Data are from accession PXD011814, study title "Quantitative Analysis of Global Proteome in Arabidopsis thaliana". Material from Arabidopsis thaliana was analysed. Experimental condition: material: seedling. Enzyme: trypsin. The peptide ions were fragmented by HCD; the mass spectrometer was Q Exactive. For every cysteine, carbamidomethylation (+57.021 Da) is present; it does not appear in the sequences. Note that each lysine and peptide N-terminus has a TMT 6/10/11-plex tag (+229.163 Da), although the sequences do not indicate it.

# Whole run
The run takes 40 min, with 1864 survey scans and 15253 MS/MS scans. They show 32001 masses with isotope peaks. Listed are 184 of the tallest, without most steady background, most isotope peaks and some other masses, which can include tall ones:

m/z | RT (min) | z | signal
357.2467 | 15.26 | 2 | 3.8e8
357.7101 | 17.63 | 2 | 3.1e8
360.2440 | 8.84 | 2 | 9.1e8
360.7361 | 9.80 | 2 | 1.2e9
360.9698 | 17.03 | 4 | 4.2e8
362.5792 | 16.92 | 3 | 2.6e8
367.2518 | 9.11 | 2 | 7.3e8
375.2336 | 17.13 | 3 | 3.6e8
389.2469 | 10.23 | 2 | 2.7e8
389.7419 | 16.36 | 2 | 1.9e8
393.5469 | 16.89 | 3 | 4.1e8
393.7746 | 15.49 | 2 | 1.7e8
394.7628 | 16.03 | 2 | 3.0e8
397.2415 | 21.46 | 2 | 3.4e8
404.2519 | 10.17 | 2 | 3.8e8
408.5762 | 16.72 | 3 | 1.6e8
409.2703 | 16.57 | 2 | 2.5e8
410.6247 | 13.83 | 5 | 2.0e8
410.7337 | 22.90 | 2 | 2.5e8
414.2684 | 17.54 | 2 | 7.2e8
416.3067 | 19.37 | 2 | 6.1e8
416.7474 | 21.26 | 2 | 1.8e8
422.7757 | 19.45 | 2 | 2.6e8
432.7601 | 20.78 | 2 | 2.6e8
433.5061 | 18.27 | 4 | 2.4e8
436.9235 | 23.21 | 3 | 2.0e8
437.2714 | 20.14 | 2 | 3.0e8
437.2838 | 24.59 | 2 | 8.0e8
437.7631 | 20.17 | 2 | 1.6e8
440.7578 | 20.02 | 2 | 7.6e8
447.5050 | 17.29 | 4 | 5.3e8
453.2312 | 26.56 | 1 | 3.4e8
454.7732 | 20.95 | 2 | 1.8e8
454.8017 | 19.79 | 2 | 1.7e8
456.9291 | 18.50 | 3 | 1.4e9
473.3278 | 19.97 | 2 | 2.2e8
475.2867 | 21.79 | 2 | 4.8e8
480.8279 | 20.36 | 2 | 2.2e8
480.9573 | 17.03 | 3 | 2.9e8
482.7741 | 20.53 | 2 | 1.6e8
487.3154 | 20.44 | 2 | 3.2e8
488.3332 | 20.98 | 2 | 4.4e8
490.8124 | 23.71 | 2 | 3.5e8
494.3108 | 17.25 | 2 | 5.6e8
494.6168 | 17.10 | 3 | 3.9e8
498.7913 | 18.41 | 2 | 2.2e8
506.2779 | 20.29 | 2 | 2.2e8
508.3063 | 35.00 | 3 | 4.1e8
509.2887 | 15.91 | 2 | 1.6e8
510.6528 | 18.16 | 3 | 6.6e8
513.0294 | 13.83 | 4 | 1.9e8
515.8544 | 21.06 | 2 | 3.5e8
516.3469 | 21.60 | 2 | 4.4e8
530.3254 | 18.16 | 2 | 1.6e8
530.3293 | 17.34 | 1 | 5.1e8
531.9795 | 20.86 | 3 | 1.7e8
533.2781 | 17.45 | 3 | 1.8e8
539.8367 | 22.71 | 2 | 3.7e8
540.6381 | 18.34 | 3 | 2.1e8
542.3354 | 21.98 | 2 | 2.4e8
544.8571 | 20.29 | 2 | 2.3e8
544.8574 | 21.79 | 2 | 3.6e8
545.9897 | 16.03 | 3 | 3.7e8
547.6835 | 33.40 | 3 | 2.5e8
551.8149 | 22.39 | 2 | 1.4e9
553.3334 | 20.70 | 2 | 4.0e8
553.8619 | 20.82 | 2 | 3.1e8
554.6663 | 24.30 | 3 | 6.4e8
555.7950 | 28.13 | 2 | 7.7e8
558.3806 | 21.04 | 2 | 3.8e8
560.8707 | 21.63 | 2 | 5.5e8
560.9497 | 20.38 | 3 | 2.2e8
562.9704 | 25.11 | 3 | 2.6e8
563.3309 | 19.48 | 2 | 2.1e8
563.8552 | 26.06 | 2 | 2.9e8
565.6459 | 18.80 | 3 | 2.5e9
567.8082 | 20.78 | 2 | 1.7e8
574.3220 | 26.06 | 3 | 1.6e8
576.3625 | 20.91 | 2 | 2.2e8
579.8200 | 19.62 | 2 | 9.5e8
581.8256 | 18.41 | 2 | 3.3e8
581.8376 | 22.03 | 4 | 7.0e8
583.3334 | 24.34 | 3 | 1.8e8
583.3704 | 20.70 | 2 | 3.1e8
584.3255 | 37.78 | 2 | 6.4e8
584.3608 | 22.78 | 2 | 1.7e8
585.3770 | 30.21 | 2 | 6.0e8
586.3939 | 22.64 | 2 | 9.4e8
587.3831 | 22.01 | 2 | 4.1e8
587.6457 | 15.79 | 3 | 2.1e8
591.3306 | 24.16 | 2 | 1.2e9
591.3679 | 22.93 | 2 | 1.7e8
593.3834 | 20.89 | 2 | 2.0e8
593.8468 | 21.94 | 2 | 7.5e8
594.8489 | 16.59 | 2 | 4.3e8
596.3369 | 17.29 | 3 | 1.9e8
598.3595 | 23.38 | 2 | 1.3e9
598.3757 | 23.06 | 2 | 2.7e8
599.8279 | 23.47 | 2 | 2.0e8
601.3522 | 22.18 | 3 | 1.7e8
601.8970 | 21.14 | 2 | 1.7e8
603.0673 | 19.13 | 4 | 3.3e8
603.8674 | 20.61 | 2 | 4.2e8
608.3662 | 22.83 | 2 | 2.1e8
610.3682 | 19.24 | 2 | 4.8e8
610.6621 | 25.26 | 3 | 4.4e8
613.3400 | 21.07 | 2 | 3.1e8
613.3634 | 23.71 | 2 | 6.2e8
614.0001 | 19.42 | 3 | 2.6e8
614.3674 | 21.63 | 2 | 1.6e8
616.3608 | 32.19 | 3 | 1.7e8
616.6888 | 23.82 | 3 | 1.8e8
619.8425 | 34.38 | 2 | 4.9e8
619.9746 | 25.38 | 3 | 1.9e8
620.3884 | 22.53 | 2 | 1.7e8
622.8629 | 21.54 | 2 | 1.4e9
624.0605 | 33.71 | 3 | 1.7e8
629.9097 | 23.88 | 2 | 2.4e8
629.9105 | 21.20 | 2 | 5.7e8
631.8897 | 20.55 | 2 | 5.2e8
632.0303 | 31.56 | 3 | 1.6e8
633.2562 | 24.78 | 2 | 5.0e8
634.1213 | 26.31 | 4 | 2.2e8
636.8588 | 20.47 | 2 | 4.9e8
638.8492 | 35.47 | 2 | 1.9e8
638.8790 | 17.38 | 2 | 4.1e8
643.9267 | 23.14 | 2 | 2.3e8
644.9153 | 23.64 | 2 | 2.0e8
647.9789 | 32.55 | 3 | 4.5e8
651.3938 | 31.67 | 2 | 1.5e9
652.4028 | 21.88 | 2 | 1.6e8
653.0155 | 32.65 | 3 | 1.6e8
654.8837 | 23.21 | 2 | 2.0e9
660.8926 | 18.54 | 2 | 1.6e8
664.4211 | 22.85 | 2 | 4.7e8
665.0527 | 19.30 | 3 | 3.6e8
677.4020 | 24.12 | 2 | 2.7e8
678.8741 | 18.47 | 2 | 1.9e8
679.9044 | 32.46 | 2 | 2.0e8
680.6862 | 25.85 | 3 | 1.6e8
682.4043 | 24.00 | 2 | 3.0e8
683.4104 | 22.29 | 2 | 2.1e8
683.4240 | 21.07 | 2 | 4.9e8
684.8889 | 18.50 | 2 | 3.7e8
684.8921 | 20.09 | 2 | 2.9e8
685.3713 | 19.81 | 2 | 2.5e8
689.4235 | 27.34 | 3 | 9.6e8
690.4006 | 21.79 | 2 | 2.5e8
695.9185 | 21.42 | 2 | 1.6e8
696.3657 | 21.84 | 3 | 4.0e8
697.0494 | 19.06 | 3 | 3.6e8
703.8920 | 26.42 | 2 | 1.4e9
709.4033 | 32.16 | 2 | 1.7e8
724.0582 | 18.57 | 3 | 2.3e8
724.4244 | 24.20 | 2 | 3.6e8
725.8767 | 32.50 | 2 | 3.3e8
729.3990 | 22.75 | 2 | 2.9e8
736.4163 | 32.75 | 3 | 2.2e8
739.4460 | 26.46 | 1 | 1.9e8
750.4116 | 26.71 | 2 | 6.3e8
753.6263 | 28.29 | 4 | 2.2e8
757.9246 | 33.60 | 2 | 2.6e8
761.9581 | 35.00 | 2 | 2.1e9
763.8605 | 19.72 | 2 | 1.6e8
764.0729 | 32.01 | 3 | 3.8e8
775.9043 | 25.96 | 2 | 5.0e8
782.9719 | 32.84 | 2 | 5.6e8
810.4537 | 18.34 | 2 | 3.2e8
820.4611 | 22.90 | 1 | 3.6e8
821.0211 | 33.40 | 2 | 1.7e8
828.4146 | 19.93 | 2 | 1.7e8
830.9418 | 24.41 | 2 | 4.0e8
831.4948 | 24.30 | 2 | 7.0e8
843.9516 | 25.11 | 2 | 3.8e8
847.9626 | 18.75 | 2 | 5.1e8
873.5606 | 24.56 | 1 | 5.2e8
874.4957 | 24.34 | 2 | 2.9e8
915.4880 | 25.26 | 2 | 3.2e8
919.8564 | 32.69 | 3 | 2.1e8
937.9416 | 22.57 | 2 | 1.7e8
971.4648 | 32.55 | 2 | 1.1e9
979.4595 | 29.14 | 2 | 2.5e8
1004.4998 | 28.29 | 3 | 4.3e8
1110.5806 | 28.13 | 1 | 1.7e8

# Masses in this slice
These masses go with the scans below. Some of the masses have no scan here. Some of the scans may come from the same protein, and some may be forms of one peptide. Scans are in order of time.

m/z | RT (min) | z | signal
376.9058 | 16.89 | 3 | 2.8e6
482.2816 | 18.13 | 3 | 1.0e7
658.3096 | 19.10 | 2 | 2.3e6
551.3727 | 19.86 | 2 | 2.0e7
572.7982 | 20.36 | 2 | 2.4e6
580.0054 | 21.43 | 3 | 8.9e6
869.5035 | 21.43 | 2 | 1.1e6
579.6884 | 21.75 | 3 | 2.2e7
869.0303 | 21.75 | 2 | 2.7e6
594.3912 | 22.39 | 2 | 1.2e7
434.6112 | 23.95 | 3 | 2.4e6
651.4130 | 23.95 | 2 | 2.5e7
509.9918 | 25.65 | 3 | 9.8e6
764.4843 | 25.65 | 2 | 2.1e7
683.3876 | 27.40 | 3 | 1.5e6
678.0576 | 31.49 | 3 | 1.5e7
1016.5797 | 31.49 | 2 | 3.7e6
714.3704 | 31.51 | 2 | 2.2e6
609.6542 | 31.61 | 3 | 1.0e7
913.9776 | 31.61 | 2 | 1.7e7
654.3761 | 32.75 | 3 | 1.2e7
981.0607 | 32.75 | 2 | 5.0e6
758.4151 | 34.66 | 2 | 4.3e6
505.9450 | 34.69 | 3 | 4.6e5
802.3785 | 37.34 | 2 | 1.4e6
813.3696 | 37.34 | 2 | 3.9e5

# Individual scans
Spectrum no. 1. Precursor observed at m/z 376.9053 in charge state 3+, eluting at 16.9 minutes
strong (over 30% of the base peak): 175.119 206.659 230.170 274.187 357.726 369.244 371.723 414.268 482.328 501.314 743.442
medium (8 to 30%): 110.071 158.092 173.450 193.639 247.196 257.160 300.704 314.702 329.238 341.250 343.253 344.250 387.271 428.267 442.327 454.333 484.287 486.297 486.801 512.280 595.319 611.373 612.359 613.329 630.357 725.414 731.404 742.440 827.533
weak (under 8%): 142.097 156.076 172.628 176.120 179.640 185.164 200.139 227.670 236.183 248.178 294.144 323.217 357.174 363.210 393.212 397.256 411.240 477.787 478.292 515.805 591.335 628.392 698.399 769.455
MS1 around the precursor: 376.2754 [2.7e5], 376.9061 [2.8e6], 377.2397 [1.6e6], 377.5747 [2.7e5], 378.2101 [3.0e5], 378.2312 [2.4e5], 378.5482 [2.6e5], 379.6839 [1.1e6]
First choice: RLENIVR
Probability correct: 0.55
Lower-ranked matches: RLENLVR (0.20); RIENLVR (0.20)
Source protein: Damage-control phosphatase At2g17340 (At2g17340, Q949P3)
Ions assigned (top candidate): 158.092: y1-NH3; 175.119: y1; 176.120: y1+i; 193.639: b1^2; 230.170: intact tag; 257.160: y2-NH3; 274.187: y2; 314.702: b3^2; 357.174: internal LEN; 363.210: b4-NH3^2; 371.723: b4^2; 387.271: y3; 428.267: b5^2; 482.328: b2-NH3; 484.287: y4-NH3; 501.314: y4; 611.373: b3-NH3; 613.329: y5-NH3; 628.392: b3; 630.357: y5; 725.414: b4-NH3; 742.440: b4; 743.442: y6

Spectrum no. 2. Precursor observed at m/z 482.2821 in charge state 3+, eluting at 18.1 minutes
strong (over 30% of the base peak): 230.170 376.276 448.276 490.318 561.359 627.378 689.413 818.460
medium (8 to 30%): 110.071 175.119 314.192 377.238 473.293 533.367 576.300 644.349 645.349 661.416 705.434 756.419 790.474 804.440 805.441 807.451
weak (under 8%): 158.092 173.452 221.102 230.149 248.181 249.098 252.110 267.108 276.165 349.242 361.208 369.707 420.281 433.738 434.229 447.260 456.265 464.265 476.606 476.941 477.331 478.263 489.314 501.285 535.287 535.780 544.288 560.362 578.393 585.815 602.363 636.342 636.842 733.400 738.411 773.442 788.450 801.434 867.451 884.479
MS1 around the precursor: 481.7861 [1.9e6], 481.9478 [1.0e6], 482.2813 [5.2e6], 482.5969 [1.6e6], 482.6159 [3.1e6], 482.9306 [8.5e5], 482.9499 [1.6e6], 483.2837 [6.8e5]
First choice: FAIQEHNK
Probability correct: 0.99
Source protein: Cysteine proteinase inhibitor 3 (CYS3, Q41906)
Ions assigned: 110.071: H immonium; 230.170: intact tag; 249.098: internal EH-H2O; 252.110: internal HN; 267.108: internal EH; 314.192: y3^2; 349.242: a1; 369.707: y4-H2O^2; 376.276: y1; 377.238: b1; 420.281: a2; 433.738: y5-H2O^2; 434.229: y5-NH3^2; 448.276: b2; 473.293: y2-NH3; 476.606: p-NH3^3; 476.941: p-NH3^3+i; 478.263: b6^2; 490.318: y2; 533.367: a3; 535.287: b7^2; 561.359: b3; 627.378: y3; 689.413: b4; 738.411: y4-H2O; 756.419: y4; 801.434: b5-NH3; 818.460: b5; 867.451: y5-NH3; 884.479: y5

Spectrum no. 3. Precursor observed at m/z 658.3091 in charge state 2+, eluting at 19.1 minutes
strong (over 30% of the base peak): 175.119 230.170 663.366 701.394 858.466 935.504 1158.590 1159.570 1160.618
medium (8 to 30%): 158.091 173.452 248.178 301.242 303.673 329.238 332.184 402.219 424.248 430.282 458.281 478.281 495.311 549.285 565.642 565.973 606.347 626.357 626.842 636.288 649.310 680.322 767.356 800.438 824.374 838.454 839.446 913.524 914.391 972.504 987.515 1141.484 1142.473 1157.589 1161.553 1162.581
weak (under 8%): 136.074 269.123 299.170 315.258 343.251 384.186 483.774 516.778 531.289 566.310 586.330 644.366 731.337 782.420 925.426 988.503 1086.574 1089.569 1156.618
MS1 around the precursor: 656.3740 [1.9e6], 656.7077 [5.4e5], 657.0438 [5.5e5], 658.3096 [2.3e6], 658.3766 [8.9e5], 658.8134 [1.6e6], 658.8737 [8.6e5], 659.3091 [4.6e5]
First choice: GDFMSGTTDR
Probability correct: 0.99
Source protein: Protein BTR1 (BTR1, Q9LZ82)
Ions assigned: 158.091: y1-NH3; 175.119: y1; 230.170: intact tag; 402.219: b2; 549.285: b3; 636.288: y6; 649.310: p-H2O^2; 680.322: b4; 767.356: b5; 824.374: b6; 914.391: y8; 925.426: b7; 1141.484: b9

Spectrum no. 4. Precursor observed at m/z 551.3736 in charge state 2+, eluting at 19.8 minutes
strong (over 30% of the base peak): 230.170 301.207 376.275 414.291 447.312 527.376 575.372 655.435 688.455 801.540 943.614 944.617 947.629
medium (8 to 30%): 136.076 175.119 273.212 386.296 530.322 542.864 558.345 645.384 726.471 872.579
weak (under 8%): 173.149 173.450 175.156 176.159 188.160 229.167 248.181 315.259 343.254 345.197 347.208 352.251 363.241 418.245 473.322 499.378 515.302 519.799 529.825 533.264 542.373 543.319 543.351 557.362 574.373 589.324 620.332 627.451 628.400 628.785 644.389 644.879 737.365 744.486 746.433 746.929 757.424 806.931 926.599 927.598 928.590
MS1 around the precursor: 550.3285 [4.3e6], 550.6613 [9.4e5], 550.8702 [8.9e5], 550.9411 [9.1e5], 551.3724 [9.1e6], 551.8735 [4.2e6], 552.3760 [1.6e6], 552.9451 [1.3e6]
First choice: IAIGAAK
Probability correct: 0.35
Source protein: Probable serine/threonine-protein kinase PBL8 (PBL8, Q8GXZ3) (or a close relative), if the peptide is right
Ions assigned: 230.170: intact tag; 315.259: a1; 343.254: b1; 376.275: y1; 386.296: a2; 414.291: b2; 447.312: y2; 499.378: a3; 527.376: b3; 542.373: p-H2O^2; 542.864: p-NH3^2; 557.362: y4-H2O; 558.345: y4-NH3; 575.372: y4; 655.435: b5; 688.455: y5; 726.471: b6

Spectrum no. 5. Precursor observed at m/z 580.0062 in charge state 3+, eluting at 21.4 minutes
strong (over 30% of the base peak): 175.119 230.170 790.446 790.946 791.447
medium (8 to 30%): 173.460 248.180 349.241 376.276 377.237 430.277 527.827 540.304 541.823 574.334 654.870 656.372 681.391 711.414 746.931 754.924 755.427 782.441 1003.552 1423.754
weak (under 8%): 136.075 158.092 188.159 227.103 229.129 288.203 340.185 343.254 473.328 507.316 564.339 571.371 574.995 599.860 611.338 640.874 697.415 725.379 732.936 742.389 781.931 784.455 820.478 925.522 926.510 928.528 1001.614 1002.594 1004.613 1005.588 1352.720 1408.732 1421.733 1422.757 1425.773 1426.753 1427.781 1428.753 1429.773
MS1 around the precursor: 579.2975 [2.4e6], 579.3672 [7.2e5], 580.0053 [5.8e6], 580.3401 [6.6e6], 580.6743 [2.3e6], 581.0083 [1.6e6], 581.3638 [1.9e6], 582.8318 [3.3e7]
First choice: FYANKPELAAR
Probability correct: 0.99
Source protein: Transport protein particle (TRAPP) component (TRAPPC6, Q9CAW4)
Ions assigned: 136.075: Y immonium; 158.092: y1-NH3; 175.119: y1; 229.129: y2-NH3; 230.170: intact tag; 340.185: internal PEL; 349.241: a1; 377.237: b1; 430.277: y4; 507.316: y7^2; 540.304: b2; 541.823: b5^2; 564.339: y8^2; 574.334: p-NH3^3; 599.860: y9^2; 611.338: b3; 654.870: b7^2; 656.372: y6; 681.391: y10^2; 711.414: b8^2; 725.379: b4; 746.931: b9^2; 782.441: b10^2

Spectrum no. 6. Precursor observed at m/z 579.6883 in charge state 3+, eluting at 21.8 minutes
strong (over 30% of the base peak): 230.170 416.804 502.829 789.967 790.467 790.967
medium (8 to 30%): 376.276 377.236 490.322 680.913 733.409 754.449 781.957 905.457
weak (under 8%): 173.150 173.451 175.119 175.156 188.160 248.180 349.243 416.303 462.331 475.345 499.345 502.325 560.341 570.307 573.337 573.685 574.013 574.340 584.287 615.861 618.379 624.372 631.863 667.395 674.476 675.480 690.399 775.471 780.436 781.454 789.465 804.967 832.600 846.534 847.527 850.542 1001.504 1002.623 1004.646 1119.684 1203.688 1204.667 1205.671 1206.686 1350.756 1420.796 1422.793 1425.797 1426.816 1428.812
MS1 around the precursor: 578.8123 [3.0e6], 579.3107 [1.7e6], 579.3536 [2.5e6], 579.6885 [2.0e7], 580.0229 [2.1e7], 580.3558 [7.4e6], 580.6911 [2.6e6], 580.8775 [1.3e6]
First choice: FLQDGDKVK
Probability correct: 0.99
Source protein: Translation initiation factor IF3-4, chloroplastic (IF3-4, Q94B52) (or a close relative)
Ions assigned: 230.170: intact tag; 349.243: a1; 376.276: y1; 377.236: b1; 416.804: y3^2; 462.331: a2; 475.345: y2; 490.322: b2; 502.829: y5^2; 560.341: y6^2; 573.685: p-H2O^3; 574.013: p-NH3^3; 615.861: y7-NH3^2; 618.379: b3; 624.372: y7^2; 631.863: b7^2; 680.913: y8^2; 733.409: b4; 832.600: y3; 905.457: b6; 1004.646: y5; 1119.684: y6

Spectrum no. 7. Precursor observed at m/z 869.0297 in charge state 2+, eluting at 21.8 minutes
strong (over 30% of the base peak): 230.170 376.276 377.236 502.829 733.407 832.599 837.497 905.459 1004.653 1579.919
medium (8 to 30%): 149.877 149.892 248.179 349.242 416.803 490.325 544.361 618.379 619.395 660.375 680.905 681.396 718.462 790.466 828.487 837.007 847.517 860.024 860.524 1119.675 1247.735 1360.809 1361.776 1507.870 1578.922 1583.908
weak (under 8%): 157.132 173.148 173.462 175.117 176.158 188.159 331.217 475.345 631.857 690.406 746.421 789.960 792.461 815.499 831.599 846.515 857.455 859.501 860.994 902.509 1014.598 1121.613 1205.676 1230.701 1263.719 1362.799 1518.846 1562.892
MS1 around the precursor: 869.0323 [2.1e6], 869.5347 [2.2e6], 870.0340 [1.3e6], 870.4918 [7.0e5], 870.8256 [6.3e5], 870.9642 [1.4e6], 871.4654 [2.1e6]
Same neutral mass as scan 6, at another charge and at about the same time. Shared peaks include scan 6's b7^2, y1, y2, y3, y5, y5^2, y6 and y8^2.
First choice: FLQDGDKVK
Probability correct: 0.99
Source protein: Translation initiation factor IF3-4, chloroplastic (IF3-4, Q94B52) (or a close relative)
Ions assigned: 230.170: intact tag; 349.242: a1; 376.276: y1; 377.236: b1; 475.345: y2; 490.325: b2; 502.829: y5^2; 618.379: b3; 631.857: b7^2; 680.905: y8^2; 681.396: b8^2; 733.407: b4; 832.599: y3; 860.024: p-H2O^2; 860.524: p-NH3^2; 905.459: b6; 1004.653: y5; 1119.675: y6; 1230.701: y7-NH3; 1247.735: y7; 1360.809: y8; 1361.776: b8

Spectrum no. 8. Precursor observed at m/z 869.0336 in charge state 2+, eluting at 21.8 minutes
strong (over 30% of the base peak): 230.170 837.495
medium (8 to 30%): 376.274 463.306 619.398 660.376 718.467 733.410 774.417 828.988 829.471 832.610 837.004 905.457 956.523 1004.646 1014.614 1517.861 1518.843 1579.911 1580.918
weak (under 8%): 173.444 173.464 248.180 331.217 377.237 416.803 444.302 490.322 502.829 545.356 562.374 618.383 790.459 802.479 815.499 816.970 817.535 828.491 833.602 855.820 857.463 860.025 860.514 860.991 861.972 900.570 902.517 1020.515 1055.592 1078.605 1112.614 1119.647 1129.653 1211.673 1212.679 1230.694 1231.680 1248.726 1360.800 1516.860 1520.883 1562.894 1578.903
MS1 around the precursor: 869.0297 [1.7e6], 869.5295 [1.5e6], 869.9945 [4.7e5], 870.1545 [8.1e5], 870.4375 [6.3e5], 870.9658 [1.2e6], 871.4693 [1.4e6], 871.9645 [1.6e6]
The same precursor as scan 7 and at about the same time. The peaks in common include scan 7's b3, b4, b6, y1, y3, y5, y5^2 and y8.
First choice: FLQDGDKVK
Probability correct: 0.90
Source protein: Translation initiation factor IF3-4, chloroplastic (IF3-4, Q94B52) (or a close relative)
Ions assigned: 230.170: intact tag; 376.274: y1; 377.237: b1; 490.322: b2; 502.829: y5^2; 618.383: b3; 733.410: b4; 832.610: y3; 860.025: p-H2O^2; 860.514: p-NH3^2; 905.457: b6; 1004.646: y5; 1230.694: y7-NH3; 1360.800: y8
Looks chimeric with: TLTDNM[Oxidation]VVGVSK, charge 2, m/z 869.49; its peaks: 444.302: b2; 463.306: y2; 562.374: y3; 619.398: y4; 660.376: b4; 718.467: y5; 774.417: b5; 817.535: y6; 1078.605: y8

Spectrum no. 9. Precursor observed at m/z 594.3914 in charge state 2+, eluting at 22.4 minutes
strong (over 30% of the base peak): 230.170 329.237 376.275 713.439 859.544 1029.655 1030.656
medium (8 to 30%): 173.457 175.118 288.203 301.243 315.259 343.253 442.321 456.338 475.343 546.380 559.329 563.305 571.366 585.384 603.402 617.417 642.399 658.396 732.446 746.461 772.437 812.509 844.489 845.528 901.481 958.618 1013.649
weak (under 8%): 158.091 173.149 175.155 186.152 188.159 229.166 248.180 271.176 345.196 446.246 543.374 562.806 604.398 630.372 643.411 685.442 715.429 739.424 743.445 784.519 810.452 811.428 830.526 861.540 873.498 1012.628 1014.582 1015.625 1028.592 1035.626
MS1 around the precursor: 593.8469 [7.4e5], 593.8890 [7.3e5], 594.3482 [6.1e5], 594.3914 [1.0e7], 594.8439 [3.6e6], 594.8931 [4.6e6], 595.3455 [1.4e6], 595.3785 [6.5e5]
First choice: VLEAAVK
Probability correct: 0.99
Source protein: Chaperonin CPN60-like 2, mitochondrial (At3g13860, Q93ZM7)
Ions assigned: 230.170: intact tag; 301.243: a1; 329.237: b1; 376.275: y1; 442.321: b2; 475.343: y2; 543.374: a3; 546.380: y3; 571.366: b3; 585.384: p-H2O^2; 617.417: y4; 642.399: b4; 685.442: a5; 713.439: b5; 746.461: y5; 812.509: b6; 859.544: y6
Looks chimeric with: DTIVNELR, charge 2, m/z 594.84; its peaks: 175.118: y1; 288.203: y2; 446.246: b2; 559.329: b3; 658.396: b4; 772.437: b5; 844.489: y7; 901.481: b6

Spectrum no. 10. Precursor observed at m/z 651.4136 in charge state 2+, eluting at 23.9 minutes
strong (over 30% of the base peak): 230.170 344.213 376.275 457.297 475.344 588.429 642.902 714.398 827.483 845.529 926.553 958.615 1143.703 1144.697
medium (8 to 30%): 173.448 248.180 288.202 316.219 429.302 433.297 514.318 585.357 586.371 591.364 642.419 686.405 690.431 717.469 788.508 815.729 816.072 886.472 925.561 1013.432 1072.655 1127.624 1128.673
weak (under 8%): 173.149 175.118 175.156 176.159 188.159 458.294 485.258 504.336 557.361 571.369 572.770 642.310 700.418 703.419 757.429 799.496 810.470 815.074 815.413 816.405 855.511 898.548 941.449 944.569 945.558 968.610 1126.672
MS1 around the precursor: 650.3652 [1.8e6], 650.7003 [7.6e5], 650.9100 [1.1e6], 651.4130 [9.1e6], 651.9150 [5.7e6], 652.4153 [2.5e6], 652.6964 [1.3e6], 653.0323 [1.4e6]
First choice: NIGAELVK
Probability correct: 0.99
Source protein: Chaperonin CPN60-like 2, mitochondrial (At3g13860, Q93ZM7)
Ions assigned: 230.170: intact tag; 316.219: a1; 344.213: b1; 376.275: y1; 429.302: a2; 457.297: b2; 475.344: y2; 514.318: b3; 557.361: a4; 585.357: b4; 588.429: y3; 642.902: p-NH3^2; 686.405: a5; 714.398: b5; 717.469: y4; 788.508: y5; 827.483: b6; 845.529: y6; 926.553: b7; 958.615: y7

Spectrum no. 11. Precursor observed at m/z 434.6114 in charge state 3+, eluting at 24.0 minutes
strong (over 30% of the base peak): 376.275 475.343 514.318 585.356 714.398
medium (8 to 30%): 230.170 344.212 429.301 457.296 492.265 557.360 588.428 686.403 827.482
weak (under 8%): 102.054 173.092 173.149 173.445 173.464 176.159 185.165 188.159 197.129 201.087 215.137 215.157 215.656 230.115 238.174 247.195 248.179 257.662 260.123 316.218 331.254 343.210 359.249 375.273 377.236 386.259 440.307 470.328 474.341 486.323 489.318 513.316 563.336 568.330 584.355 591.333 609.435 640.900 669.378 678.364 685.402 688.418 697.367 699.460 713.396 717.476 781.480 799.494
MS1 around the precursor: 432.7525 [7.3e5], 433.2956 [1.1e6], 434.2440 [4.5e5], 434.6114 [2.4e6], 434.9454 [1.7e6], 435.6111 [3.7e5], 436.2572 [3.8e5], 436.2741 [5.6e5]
Same neutral mass as scan 10, in a different charge state and at about the same time. Recurring here: that scan's b3, b4, b5, b6, y1, y2, y3 and y4.
First choice: NIGAELVK
Probability correct: 0.99
Source protein: Chaperonin CPN60-like 2, mitochondrial (At3g13860, Q93ZM7)
Ions assigned: 102.054: E immonium; 173.092: internal AE-CO; 201.087: internal AE; 230.170: intact tag; 238.174: y2^2; 316.218: a1; 344.212: b1; 359.249: y1-NH3; 376.275: y1; 429.301: a2; 457.296: b2; 475.343: y2; 486.323: a3; 514.318: b3; 557.360: a4; 568.330: b4-NH3; 585.356: b4; 588.428: y3; 686.403: a5; 697.367: b5-NH3; 699.460: y4-H2O; 714.398: b5; 717.476: y4; 827.482: b6

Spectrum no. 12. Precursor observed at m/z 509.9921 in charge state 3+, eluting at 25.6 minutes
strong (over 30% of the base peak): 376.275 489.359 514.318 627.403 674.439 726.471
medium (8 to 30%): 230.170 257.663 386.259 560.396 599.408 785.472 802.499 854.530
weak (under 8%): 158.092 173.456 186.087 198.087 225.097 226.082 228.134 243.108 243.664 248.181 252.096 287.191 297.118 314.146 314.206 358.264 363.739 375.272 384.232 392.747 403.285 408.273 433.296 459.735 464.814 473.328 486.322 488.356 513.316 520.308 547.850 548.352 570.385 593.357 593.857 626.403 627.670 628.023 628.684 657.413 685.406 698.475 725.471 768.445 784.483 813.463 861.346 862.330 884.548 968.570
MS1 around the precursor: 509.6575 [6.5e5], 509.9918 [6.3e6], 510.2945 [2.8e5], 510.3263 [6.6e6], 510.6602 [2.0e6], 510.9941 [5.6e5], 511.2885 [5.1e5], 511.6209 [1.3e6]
First choice: GVQIVQNALK
Probability correct: 0.99
Source protein: Chaperonin CPN60-like 2, mitochondrial (At3g13860, Q93ZM7)
Ions assigned: 158.092: internal NA-CO; 186.087: internal NA; 228.134: internal VQ; 230.170: intact tag; 243.108: internal QN; 287.191: b1; 314.146: internal QNA; 358.264: a2; 376.275: y1; 386.259: b2; 486.322: a3; 489.359: y2; 514.318: b3; 560.396: y3; 599.408: a4; 627.403: b4; 657.413: y4-NH3; 674.439: y4; 698.475: a5; 726.471: b5; 785.472: y5-NH3; 802.499: y5; 854.530: b6; 968.570: b7

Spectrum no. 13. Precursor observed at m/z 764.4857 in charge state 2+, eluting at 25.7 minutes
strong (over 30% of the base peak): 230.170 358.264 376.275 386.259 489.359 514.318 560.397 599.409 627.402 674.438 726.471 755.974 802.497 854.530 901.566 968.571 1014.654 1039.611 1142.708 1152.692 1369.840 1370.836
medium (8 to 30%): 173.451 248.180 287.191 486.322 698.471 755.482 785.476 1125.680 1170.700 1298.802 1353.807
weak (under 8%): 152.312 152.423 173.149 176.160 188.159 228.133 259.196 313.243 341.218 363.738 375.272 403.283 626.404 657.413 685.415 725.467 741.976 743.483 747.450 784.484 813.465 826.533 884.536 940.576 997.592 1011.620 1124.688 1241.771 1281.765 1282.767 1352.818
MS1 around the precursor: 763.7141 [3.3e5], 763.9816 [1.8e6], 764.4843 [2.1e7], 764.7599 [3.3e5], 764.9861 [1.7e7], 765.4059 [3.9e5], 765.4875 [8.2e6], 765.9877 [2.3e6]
Same neutral mass as scan 12, at another charge and at about the same time. Shared peaks include that scan's b5, b6, b7, y1, y2, y3, y4 and y5.
First choice: GVQIVQNALK
Probability correct: 0.99
Source protein: Chaperonin CPN60-like 2, mitochondrial (At3g13860, Q93ZM7)
Ions assigned: 228.133: internal VQ; 230.170: intact tag; 259.196: a1; 287.191: b1; 341.218: internal VQI; 358.264: a2; 376.275: y1; 386.259: b2; 486.322: a3; 489.359: y2; 514.318: b3; 560.397: y3; 599.409: a4; 627.402: b4; 657.413: y4-NH3; 674.438: y4; 698.471: a5; 726.471: b5; 755.482: p-H2O^2; 755.974: p-NH3^2; 785.476: y5-NH3; 802.497: y5; 826.533: a6; 854.530: b6; 884.536: y6-NH3; 901.566: y6; 940.576: a7; 968.571: b7; 1011.620: a8; 1014.654: y7; 1039.611: b8; 1125.680: y8-NH3; 1142.708: y8; 1152.692: b9; 1241.771: y9

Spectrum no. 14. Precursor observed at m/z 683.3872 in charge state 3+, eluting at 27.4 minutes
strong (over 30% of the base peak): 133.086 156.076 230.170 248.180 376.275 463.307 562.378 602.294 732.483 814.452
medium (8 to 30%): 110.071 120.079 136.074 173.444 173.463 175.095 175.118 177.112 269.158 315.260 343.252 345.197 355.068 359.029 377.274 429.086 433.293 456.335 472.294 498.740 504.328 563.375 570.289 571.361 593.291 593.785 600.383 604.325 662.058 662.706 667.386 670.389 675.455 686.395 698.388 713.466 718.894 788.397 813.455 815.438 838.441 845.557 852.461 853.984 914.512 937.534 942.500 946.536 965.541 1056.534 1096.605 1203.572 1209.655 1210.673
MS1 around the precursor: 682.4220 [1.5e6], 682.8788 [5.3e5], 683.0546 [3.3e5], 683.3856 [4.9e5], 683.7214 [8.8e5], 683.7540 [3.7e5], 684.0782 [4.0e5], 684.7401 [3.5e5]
First choice: LIDDQQNM[Oxidation]IGLVSK
Probability correct: 0.99
Source protein: Translation initiation factor IF3-4, chloroplastic (IF3-4, Q94B52)
Ions assigned: 230.170: intact tag; 315.260: a1; 343.252: b1; 376.275: y1; 456.335: b2; 463.307: y2; 562.378: y3; 571.361: b3; 675.455: y4; 686.395: b4; 732.483: y5; 788.397: y12-NH3^2; 814.452: b5; 845.557: y6; 914.512: a6; 942.500: b6; 1056.534: b7; 1203.572: b8

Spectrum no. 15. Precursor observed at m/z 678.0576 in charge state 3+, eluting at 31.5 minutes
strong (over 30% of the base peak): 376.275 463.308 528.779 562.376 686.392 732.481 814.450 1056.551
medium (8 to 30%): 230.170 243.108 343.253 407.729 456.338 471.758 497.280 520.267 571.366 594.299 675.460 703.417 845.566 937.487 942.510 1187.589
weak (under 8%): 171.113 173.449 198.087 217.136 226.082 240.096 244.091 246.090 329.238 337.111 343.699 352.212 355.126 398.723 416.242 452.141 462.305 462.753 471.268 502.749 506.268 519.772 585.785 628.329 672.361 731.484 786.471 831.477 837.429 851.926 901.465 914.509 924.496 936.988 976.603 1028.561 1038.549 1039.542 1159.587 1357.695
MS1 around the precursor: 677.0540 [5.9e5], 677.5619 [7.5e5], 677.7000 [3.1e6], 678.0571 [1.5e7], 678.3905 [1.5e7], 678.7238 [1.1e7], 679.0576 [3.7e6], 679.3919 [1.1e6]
Relative to scan 14, the neutral mass is about 15.99 Da lighter. Recurring here: scan 14's b6, b7, y1, y2, y3, y4, y5 and y6. Moved by the same mass: that scan's b8 to 1187.589.
First choice: LIDDQQNMIGLVSK
Probability correct: 0.99
Source protein: Translation initiation factor IF3-4, chloroplastic (IF3-4, Q94B52)
Ions assigned: 171.113: internal IG; 230.170: intact tag; 243.108: internal QN; 244.091: internal DQ; 246.090: internal NM; 343.253: b1; 376.275: y1; 456.338: b2; 463.308: y2; 562.376: y3; 571.366: b3; 675.460: y4; 686.392: b4; 732.481: y5; 814.450: b5; 845.566: y6; 914.509: a6; 924.496: b6-H2O; 942.510: b6; 976.603: y7; 1028.561: a7; 1038.549: b7-H2O; 1056.551: b7; 1187.589: b8; 1357.695: b10

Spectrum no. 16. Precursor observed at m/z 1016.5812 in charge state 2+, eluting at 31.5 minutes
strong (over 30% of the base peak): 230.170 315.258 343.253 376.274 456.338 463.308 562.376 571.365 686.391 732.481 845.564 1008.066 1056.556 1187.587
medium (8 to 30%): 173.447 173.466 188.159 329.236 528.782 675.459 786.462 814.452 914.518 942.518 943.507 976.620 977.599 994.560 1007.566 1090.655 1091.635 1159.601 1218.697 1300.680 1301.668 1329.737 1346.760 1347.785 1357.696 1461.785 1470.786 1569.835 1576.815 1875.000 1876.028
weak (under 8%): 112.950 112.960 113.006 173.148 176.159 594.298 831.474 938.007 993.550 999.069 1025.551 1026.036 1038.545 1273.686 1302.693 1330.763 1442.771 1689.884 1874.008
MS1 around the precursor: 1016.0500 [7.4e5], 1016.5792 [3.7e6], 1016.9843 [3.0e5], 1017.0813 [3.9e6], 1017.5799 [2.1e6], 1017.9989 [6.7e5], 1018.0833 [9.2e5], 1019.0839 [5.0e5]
Same neutral mass as scan 15, at another charge and at about the same time. Recurring here: that scan's b10, y1, y2, y3, y4, y5, y6 and y7.
First choice: LIDDQQNMIGLVSK
Probability correct: 0.99
Source protein: Translation initiation factor IF3-4, chloroplastic (IF3-4, Q94B52)
Ions assigned: 230.170: intact tag; 315.258: a1; 343.253: b1; 376.274: y1; 456.338: b2; 463.308: y2; 562.376: y3; 571.365: b3; 675.459: y4; 686.391: b4; 732.481: y5; 814.452: b5; 845.564: y6; 914.518: a6; 942.518: b6; 976.620: y7; 1007.566: p-H2O^2; 1008.066: p-NH3^2; 1038.545: b7-H2O; 1056.556: b7; 1090.655: y8; 1159.601: a8; 1187.587: b8; 1218.697: y9; 1300.680: b9; 1329.737: y10-NH3; 1346.760: y10; 1357.696: b10; 1461.785: y11; 1470.786: b11; 1569.835: b12; 1576.815: y12; 1689.884: y13

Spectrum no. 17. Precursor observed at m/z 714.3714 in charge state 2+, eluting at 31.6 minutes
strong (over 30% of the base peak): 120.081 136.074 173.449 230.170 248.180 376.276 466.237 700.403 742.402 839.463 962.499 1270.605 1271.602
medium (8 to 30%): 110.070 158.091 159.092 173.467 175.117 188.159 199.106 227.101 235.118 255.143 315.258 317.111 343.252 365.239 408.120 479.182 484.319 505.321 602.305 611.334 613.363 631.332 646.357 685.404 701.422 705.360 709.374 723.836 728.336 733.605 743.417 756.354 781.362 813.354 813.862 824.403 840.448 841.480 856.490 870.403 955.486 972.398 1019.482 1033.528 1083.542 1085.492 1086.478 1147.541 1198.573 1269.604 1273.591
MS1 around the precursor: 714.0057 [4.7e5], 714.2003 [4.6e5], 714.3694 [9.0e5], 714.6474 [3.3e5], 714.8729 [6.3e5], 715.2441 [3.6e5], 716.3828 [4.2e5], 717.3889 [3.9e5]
First choice: ILEDFDAYGR
Probability correct: 0.99
Source protein: Mediator of RNA polymerase II transcription subunit 8 (MED8, Q4V3C1)
Ions assigned: 120.081: F immonium; 136.074: Y immonium; 158.091: y1-NH3; 175.117: y1; 230.170: intact tag; 315.258: a1; 343.252: b1; 466.237: y4; 700.403: b4; 705.360: p-H2O^2; 728.336: y6; 962.499: b6; 972.398: y8; 1033.528: b7; 1085.492: y9

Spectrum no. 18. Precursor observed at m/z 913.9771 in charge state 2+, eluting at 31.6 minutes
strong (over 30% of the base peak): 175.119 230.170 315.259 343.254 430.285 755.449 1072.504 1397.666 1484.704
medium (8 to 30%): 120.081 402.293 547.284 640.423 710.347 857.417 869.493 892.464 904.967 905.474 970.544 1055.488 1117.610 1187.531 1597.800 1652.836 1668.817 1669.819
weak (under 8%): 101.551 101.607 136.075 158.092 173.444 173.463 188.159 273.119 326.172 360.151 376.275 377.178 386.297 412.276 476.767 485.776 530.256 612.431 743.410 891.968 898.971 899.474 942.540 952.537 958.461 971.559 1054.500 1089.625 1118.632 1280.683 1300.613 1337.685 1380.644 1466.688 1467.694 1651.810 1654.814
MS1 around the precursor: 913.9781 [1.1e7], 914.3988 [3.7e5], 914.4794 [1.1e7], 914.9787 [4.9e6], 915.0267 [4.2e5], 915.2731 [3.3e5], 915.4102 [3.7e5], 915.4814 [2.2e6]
First choice: ISPLDNTFYGLSDR
Probability correct: 0.99
Source protein: Protein BTR1 (BTR1, Q9LZ82)
Ions assigned: 120.081: F immonium; 136.075: Y immonium; 158.092: y1-NH3; 175.119: y1; 230.170: intact tag; 273.119: y2-NH3; 315.259: a1; 326.172: internal PLD; 343.254: b1; 360.151: y3-NH3; 377.178: y3; 402.293: a2; 412.276: b2-H2O; 430.285: b2; 530.256: y5-NH3; 547.284: y5; 612.431: a4; 640.423: b4; 710.347: y6; 755.449: b5; 857.417: y7; 869.493: b6; 904.967: p-H2O^2; 905.474: p-NH3^2; 942.540: a7; 952.537: b7-H2O; 958.461: y8; 970.544: b7; 1054.500: y9-H2O; 1055.488: y9-NH3; 1072.504: y9; 1117.610: b8; 1187.531: y10; 1280.683: b9; 1300.613: y11; 1337.685: b10; 1380.644: y12-NH3; 1397.666: y12; 1466.688: y13-H2O; 1467.694: y13-H2O+i; 1484.704: y13; 1652.836: b13

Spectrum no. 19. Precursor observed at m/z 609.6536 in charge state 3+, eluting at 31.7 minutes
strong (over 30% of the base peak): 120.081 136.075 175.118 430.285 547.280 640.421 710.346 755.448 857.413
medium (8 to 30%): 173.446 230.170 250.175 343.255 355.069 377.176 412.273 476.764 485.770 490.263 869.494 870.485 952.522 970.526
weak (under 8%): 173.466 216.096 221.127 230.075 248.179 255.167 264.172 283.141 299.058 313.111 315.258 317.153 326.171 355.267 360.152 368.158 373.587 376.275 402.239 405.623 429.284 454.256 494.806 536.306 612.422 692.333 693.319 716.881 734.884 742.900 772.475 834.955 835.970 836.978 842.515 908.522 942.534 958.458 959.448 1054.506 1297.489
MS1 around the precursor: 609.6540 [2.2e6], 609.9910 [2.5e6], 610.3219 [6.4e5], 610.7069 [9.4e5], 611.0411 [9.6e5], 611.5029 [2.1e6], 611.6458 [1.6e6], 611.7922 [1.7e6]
Same neutral mass as scan 18, in a different charge state and at about the same time. Shared peaks include scan 18's b6, b7, y1, y3, y5, y6, y7 and y8.
First choice: ISPLDNTFYGLSDR
Probability correct: 0.99
Source protein: Protein BTR1 (BTR1, Q9LZ82)
Ions assigned: 120.081: F immonium; 136.075: Y immonium; 175.118: y1; 216.096: internal NT; 230.075: internal DN; 230.170: intact tag; 315.258: a1; 326.171: internal PLD; 343.255: b1; 360.152: y3-NH3; 368.158: internal FYG; 377.176: y3; 412.273: b2-H2O; 430.285: b2; 490.263: y4; 547.280: y5; 612.422: a4; 640.421: b4; 692.333: y6-H2O; 693.319: y6-NH3; 710.346: y6; 755.448: b5; 857.413: y7; 869.494: b6; 952.522: b7-H2O; 958.458: y8; 970.526: b7; 1054.506: y9-H2O

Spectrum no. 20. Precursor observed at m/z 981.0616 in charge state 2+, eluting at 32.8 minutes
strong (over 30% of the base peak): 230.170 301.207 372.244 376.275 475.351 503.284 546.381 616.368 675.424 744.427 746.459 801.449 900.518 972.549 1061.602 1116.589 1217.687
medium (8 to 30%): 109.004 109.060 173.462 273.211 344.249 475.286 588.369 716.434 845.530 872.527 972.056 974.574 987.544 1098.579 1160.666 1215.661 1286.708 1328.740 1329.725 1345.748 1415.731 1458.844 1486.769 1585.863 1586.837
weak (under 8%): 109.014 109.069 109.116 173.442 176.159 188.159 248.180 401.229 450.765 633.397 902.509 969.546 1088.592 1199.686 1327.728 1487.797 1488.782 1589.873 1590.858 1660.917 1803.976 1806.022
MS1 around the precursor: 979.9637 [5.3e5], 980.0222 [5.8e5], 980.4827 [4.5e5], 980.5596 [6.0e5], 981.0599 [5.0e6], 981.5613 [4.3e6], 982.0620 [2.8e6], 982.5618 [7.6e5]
First choice: AAMLQGVSEVAEAVK
Probability correct: 0.99
Source protein: Chaperonin CPN60-like 2, mitochondrial (At3g13860, Q93ZM7)
Ions assigned: 230.170: intact tag; 273.211: a1; 301.207: b1; 344.249: a2; 372.244: b2; 376.275: y1; 475.286: a3; 503.284: b3; 546.381: y3; 588.369: a4; 616.368: b4; 675.424: y4; 716.434: a5; 744.427: b5; 746.459: y5; 801.449: b6; 845.530: y6; 872.527: a7; 900.518: b7; 969.546: b8-H2O; 972.056: p-H2O^2; 972.549: p-NH3^2; 974.574: y7; 987.544: b8; 1061.602: y8; 1088.592: a9; 1098.579: b9-H2O; 1116.589: b9; 1160.666: y9; 1199.686: y10-H2O; 1215.661: b10; 1217.687: y10; 1286.708: b11; 1327.728: y11-H2O; 1345.748: y11; 1415.731: b12; 1458.844: y12; 1486.769: b13; 1589.873: y13; 1660.917: y14

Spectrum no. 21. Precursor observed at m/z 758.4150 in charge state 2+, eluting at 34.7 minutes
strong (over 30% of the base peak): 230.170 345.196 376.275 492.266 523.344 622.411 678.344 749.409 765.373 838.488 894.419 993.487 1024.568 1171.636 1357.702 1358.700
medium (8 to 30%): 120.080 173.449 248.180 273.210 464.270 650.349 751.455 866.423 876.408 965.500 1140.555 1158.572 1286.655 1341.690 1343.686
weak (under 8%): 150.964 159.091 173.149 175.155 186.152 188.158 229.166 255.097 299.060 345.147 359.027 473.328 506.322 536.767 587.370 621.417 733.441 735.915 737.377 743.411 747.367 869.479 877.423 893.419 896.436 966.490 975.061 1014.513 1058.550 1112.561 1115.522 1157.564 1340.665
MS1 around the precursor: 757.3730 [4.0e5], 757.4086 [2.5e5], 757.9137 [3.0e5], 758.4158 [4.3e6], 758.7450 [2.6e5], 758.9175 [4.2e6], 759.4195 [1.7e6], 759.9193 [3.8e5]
First choice: DFWSEVFK
Probability correct: 0.99
Source protein: Transport protein particle (TRAPP) component (TRAPPC6, Q9CAW4)
Ions assigned: 120.080: F immonium; 159.091: W immonium; 230.170: intact tag; 345.196: b1; 376.275: y1; 464.270: a2; 492.266: b2; 506.322: y2-NH3; 523.344: y2; 622.411: y3; 650.349: a3; 678.344: b3; 733.441: y4-H2O; 737.377: a4; 747.367: b4-H2O; 749.409: p-H2O^2; 751.455: y4; 765.373: b4; 838.488: y5; 866.423: a5; 876.408: b5-H2O; 894.419: b5; 993.487: b6; 1024.568: y6; 1112.561: a7; 1140.555: b7; 1171.636: y7

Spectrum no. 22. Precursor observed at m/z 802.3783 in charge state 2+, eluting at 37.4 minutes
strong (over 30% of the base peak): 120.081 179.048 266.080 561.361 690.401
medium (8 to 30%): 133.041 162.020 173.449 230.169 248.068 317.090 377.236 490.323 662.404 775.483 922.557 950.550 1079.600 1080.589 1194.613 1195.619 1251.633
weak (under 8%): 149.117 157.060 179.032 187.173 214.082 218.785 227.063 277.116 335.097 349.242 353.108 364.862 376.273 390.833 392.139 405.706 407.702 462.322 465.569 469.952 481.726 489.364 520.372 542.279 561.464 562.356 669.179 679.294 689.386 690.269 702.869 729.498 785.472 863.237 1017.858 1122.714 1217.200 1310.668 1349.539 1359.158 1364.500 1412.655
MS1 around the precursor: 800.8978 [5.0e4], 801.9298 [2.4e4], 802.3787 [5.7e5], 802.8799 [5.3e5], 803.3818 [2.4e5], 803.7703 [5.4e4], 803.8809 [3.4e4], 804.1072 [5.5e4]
First choice: FIAELFEDGSSC
Probability correct: 0.99
Source protein: Flavonol 3-O-glucosyltransferase UGT71C4 (UGT71C4, Q9LML6)
Ions assigned: 120.081: F immonium; 133.041: C(cam) immonium; 179.048: y1; 230.169: intact tag; 248.068: y2-H2O; 266.080: y2; 277.116: internal FE; 335.097: y3-H2O; 349.242: a1; 353.108: y3; 377.236: b1; 462.322: a2; 490.323: b2; 561.361: b3; 662.404: a4; 690.401: b4; 785.472: b5-H2O; 922.557: a6; 950.550: b6; 1079.600: b7; 1194.613: b8; 1195.619: b8+i; 1251.633: b9

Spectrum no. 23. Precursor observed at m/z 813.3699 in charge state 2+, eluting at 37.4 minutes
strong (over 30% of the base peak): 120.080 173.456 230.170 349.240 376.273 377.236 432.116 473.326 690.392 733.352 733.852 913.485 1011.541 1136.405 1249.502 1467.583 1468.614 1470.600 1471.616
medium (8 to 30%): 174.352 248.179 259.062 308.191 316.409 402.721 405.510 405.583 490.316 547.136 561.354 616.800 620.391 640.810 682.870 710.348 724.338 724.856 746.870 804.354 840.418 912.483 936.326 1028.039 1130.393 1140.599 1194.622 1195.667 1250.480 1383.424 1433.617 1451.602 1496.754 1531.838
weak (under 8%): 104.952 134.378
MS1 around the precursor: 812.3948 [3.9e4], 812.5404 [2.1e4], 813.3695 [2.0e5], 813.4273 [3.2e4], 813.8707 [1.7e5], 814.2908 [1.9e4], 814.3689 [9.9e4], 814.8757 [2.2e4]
First choice: no reliable match

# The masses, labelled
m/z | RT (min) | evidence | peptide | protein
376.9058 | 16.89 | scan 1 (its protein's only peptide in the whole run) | RLENIVR (I or L uncertain) | At2g17340 (rests on one peptide)
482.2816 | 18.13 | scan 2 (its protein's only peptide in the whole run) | FAIQEHNK | CYS3 (rests on one peptide)
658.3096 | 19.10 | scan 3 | GDFMSGTTDR | BTR1
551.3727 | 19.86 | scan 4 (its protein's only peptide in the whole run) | IAIGAAK (only a guess) | PBL8 (or a close relative), if the peptide is right (rests on one peptide)
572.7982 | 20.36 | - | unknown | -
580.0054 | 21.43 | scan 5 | FYANKPELAAR | TRAPPC6
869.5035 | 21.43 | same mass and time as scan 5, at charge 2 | FYANKPELAAR | TRAPPC6
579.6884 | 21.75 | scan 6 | FLQDGDKVK | IF3-4 (or a close relative)
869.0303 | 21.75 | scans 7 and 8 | FLQDGDKVK | IF3-4 (or a close relative)
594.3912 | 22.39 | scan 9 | VLEAAVK | At3g13860
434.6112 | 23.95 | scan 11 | NIGAELVK | At3g13860
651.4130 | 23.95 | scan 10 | NIGAELVK | At3g13860
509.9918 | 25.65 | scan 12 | GVQIVQNALK | At3g13860
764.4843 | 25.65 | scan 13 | GVQIVQNALK | At3g13860
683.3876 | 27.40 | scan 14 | LIDDQQNM[Oxidation]IGLVSK | IF3-4
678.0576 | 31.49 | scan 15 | LIDDQQNMIGLVSK | IF3-4
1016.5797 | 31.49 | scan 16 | LIDDQQNMIGLVSK | IF3-4
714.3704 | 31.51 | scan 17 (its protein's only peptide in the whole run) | ILEDFDAYGR | MED8 (rests on one peptide)
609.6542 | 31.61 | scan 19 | ISPLDNTFYGLSDR | BTR1
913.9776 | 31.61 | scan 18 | ISPLDNTFYGLSDR | BTR1
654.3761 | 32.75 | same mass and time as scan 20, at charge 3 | AAMLQGVSEVAEAVK | At3g13860
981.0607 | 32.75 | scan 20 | AAMLQGVSEVAEAVK | At3g13860
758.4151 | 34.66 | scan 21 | DFWSEVFK | TRAPPC6
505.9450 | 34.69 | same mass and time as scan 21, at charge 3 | DFWSEVFK | TRAPPC6
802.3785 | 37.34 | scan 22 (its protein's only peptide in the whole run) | FIAELFEDGSSC | UGT71C4 (rests on one peptide)
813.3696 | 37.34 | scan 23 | unknown | -

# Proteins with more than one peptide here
- Scans 3, 18 and 19: 2 peptides of Protein BTR1 (BTR1, Q9LZ82). These scans cover residues 156-169 and 273-282 of its 313 residues.
- Scans 5 and 21: 2 peptides of Transport protein particle (TRAPP) component (TRAPPC6, Q9CAW4). These scans cover residues 25-35 and 72-79 of its 173 residues.
- Scans 6, 7, 8, 14, 15 and 16: 2 peptides of Translation initiation factor IF3-4, chloroplastic (IF3-4, Q94B52). These scans cover residues 98-111 and 189-197 of its 281 residues. 1 of the peptides could also come from a close relative.
- Scans 9, 10, 11, 12, 13 and 20: 4 peptides of Chaperonin CPN60-like 2, mitochondrial (At3g13860, Q93ZM7). These scans cover residues 44-58, 98-105, 266-272 and 469-478 of its 572 residues.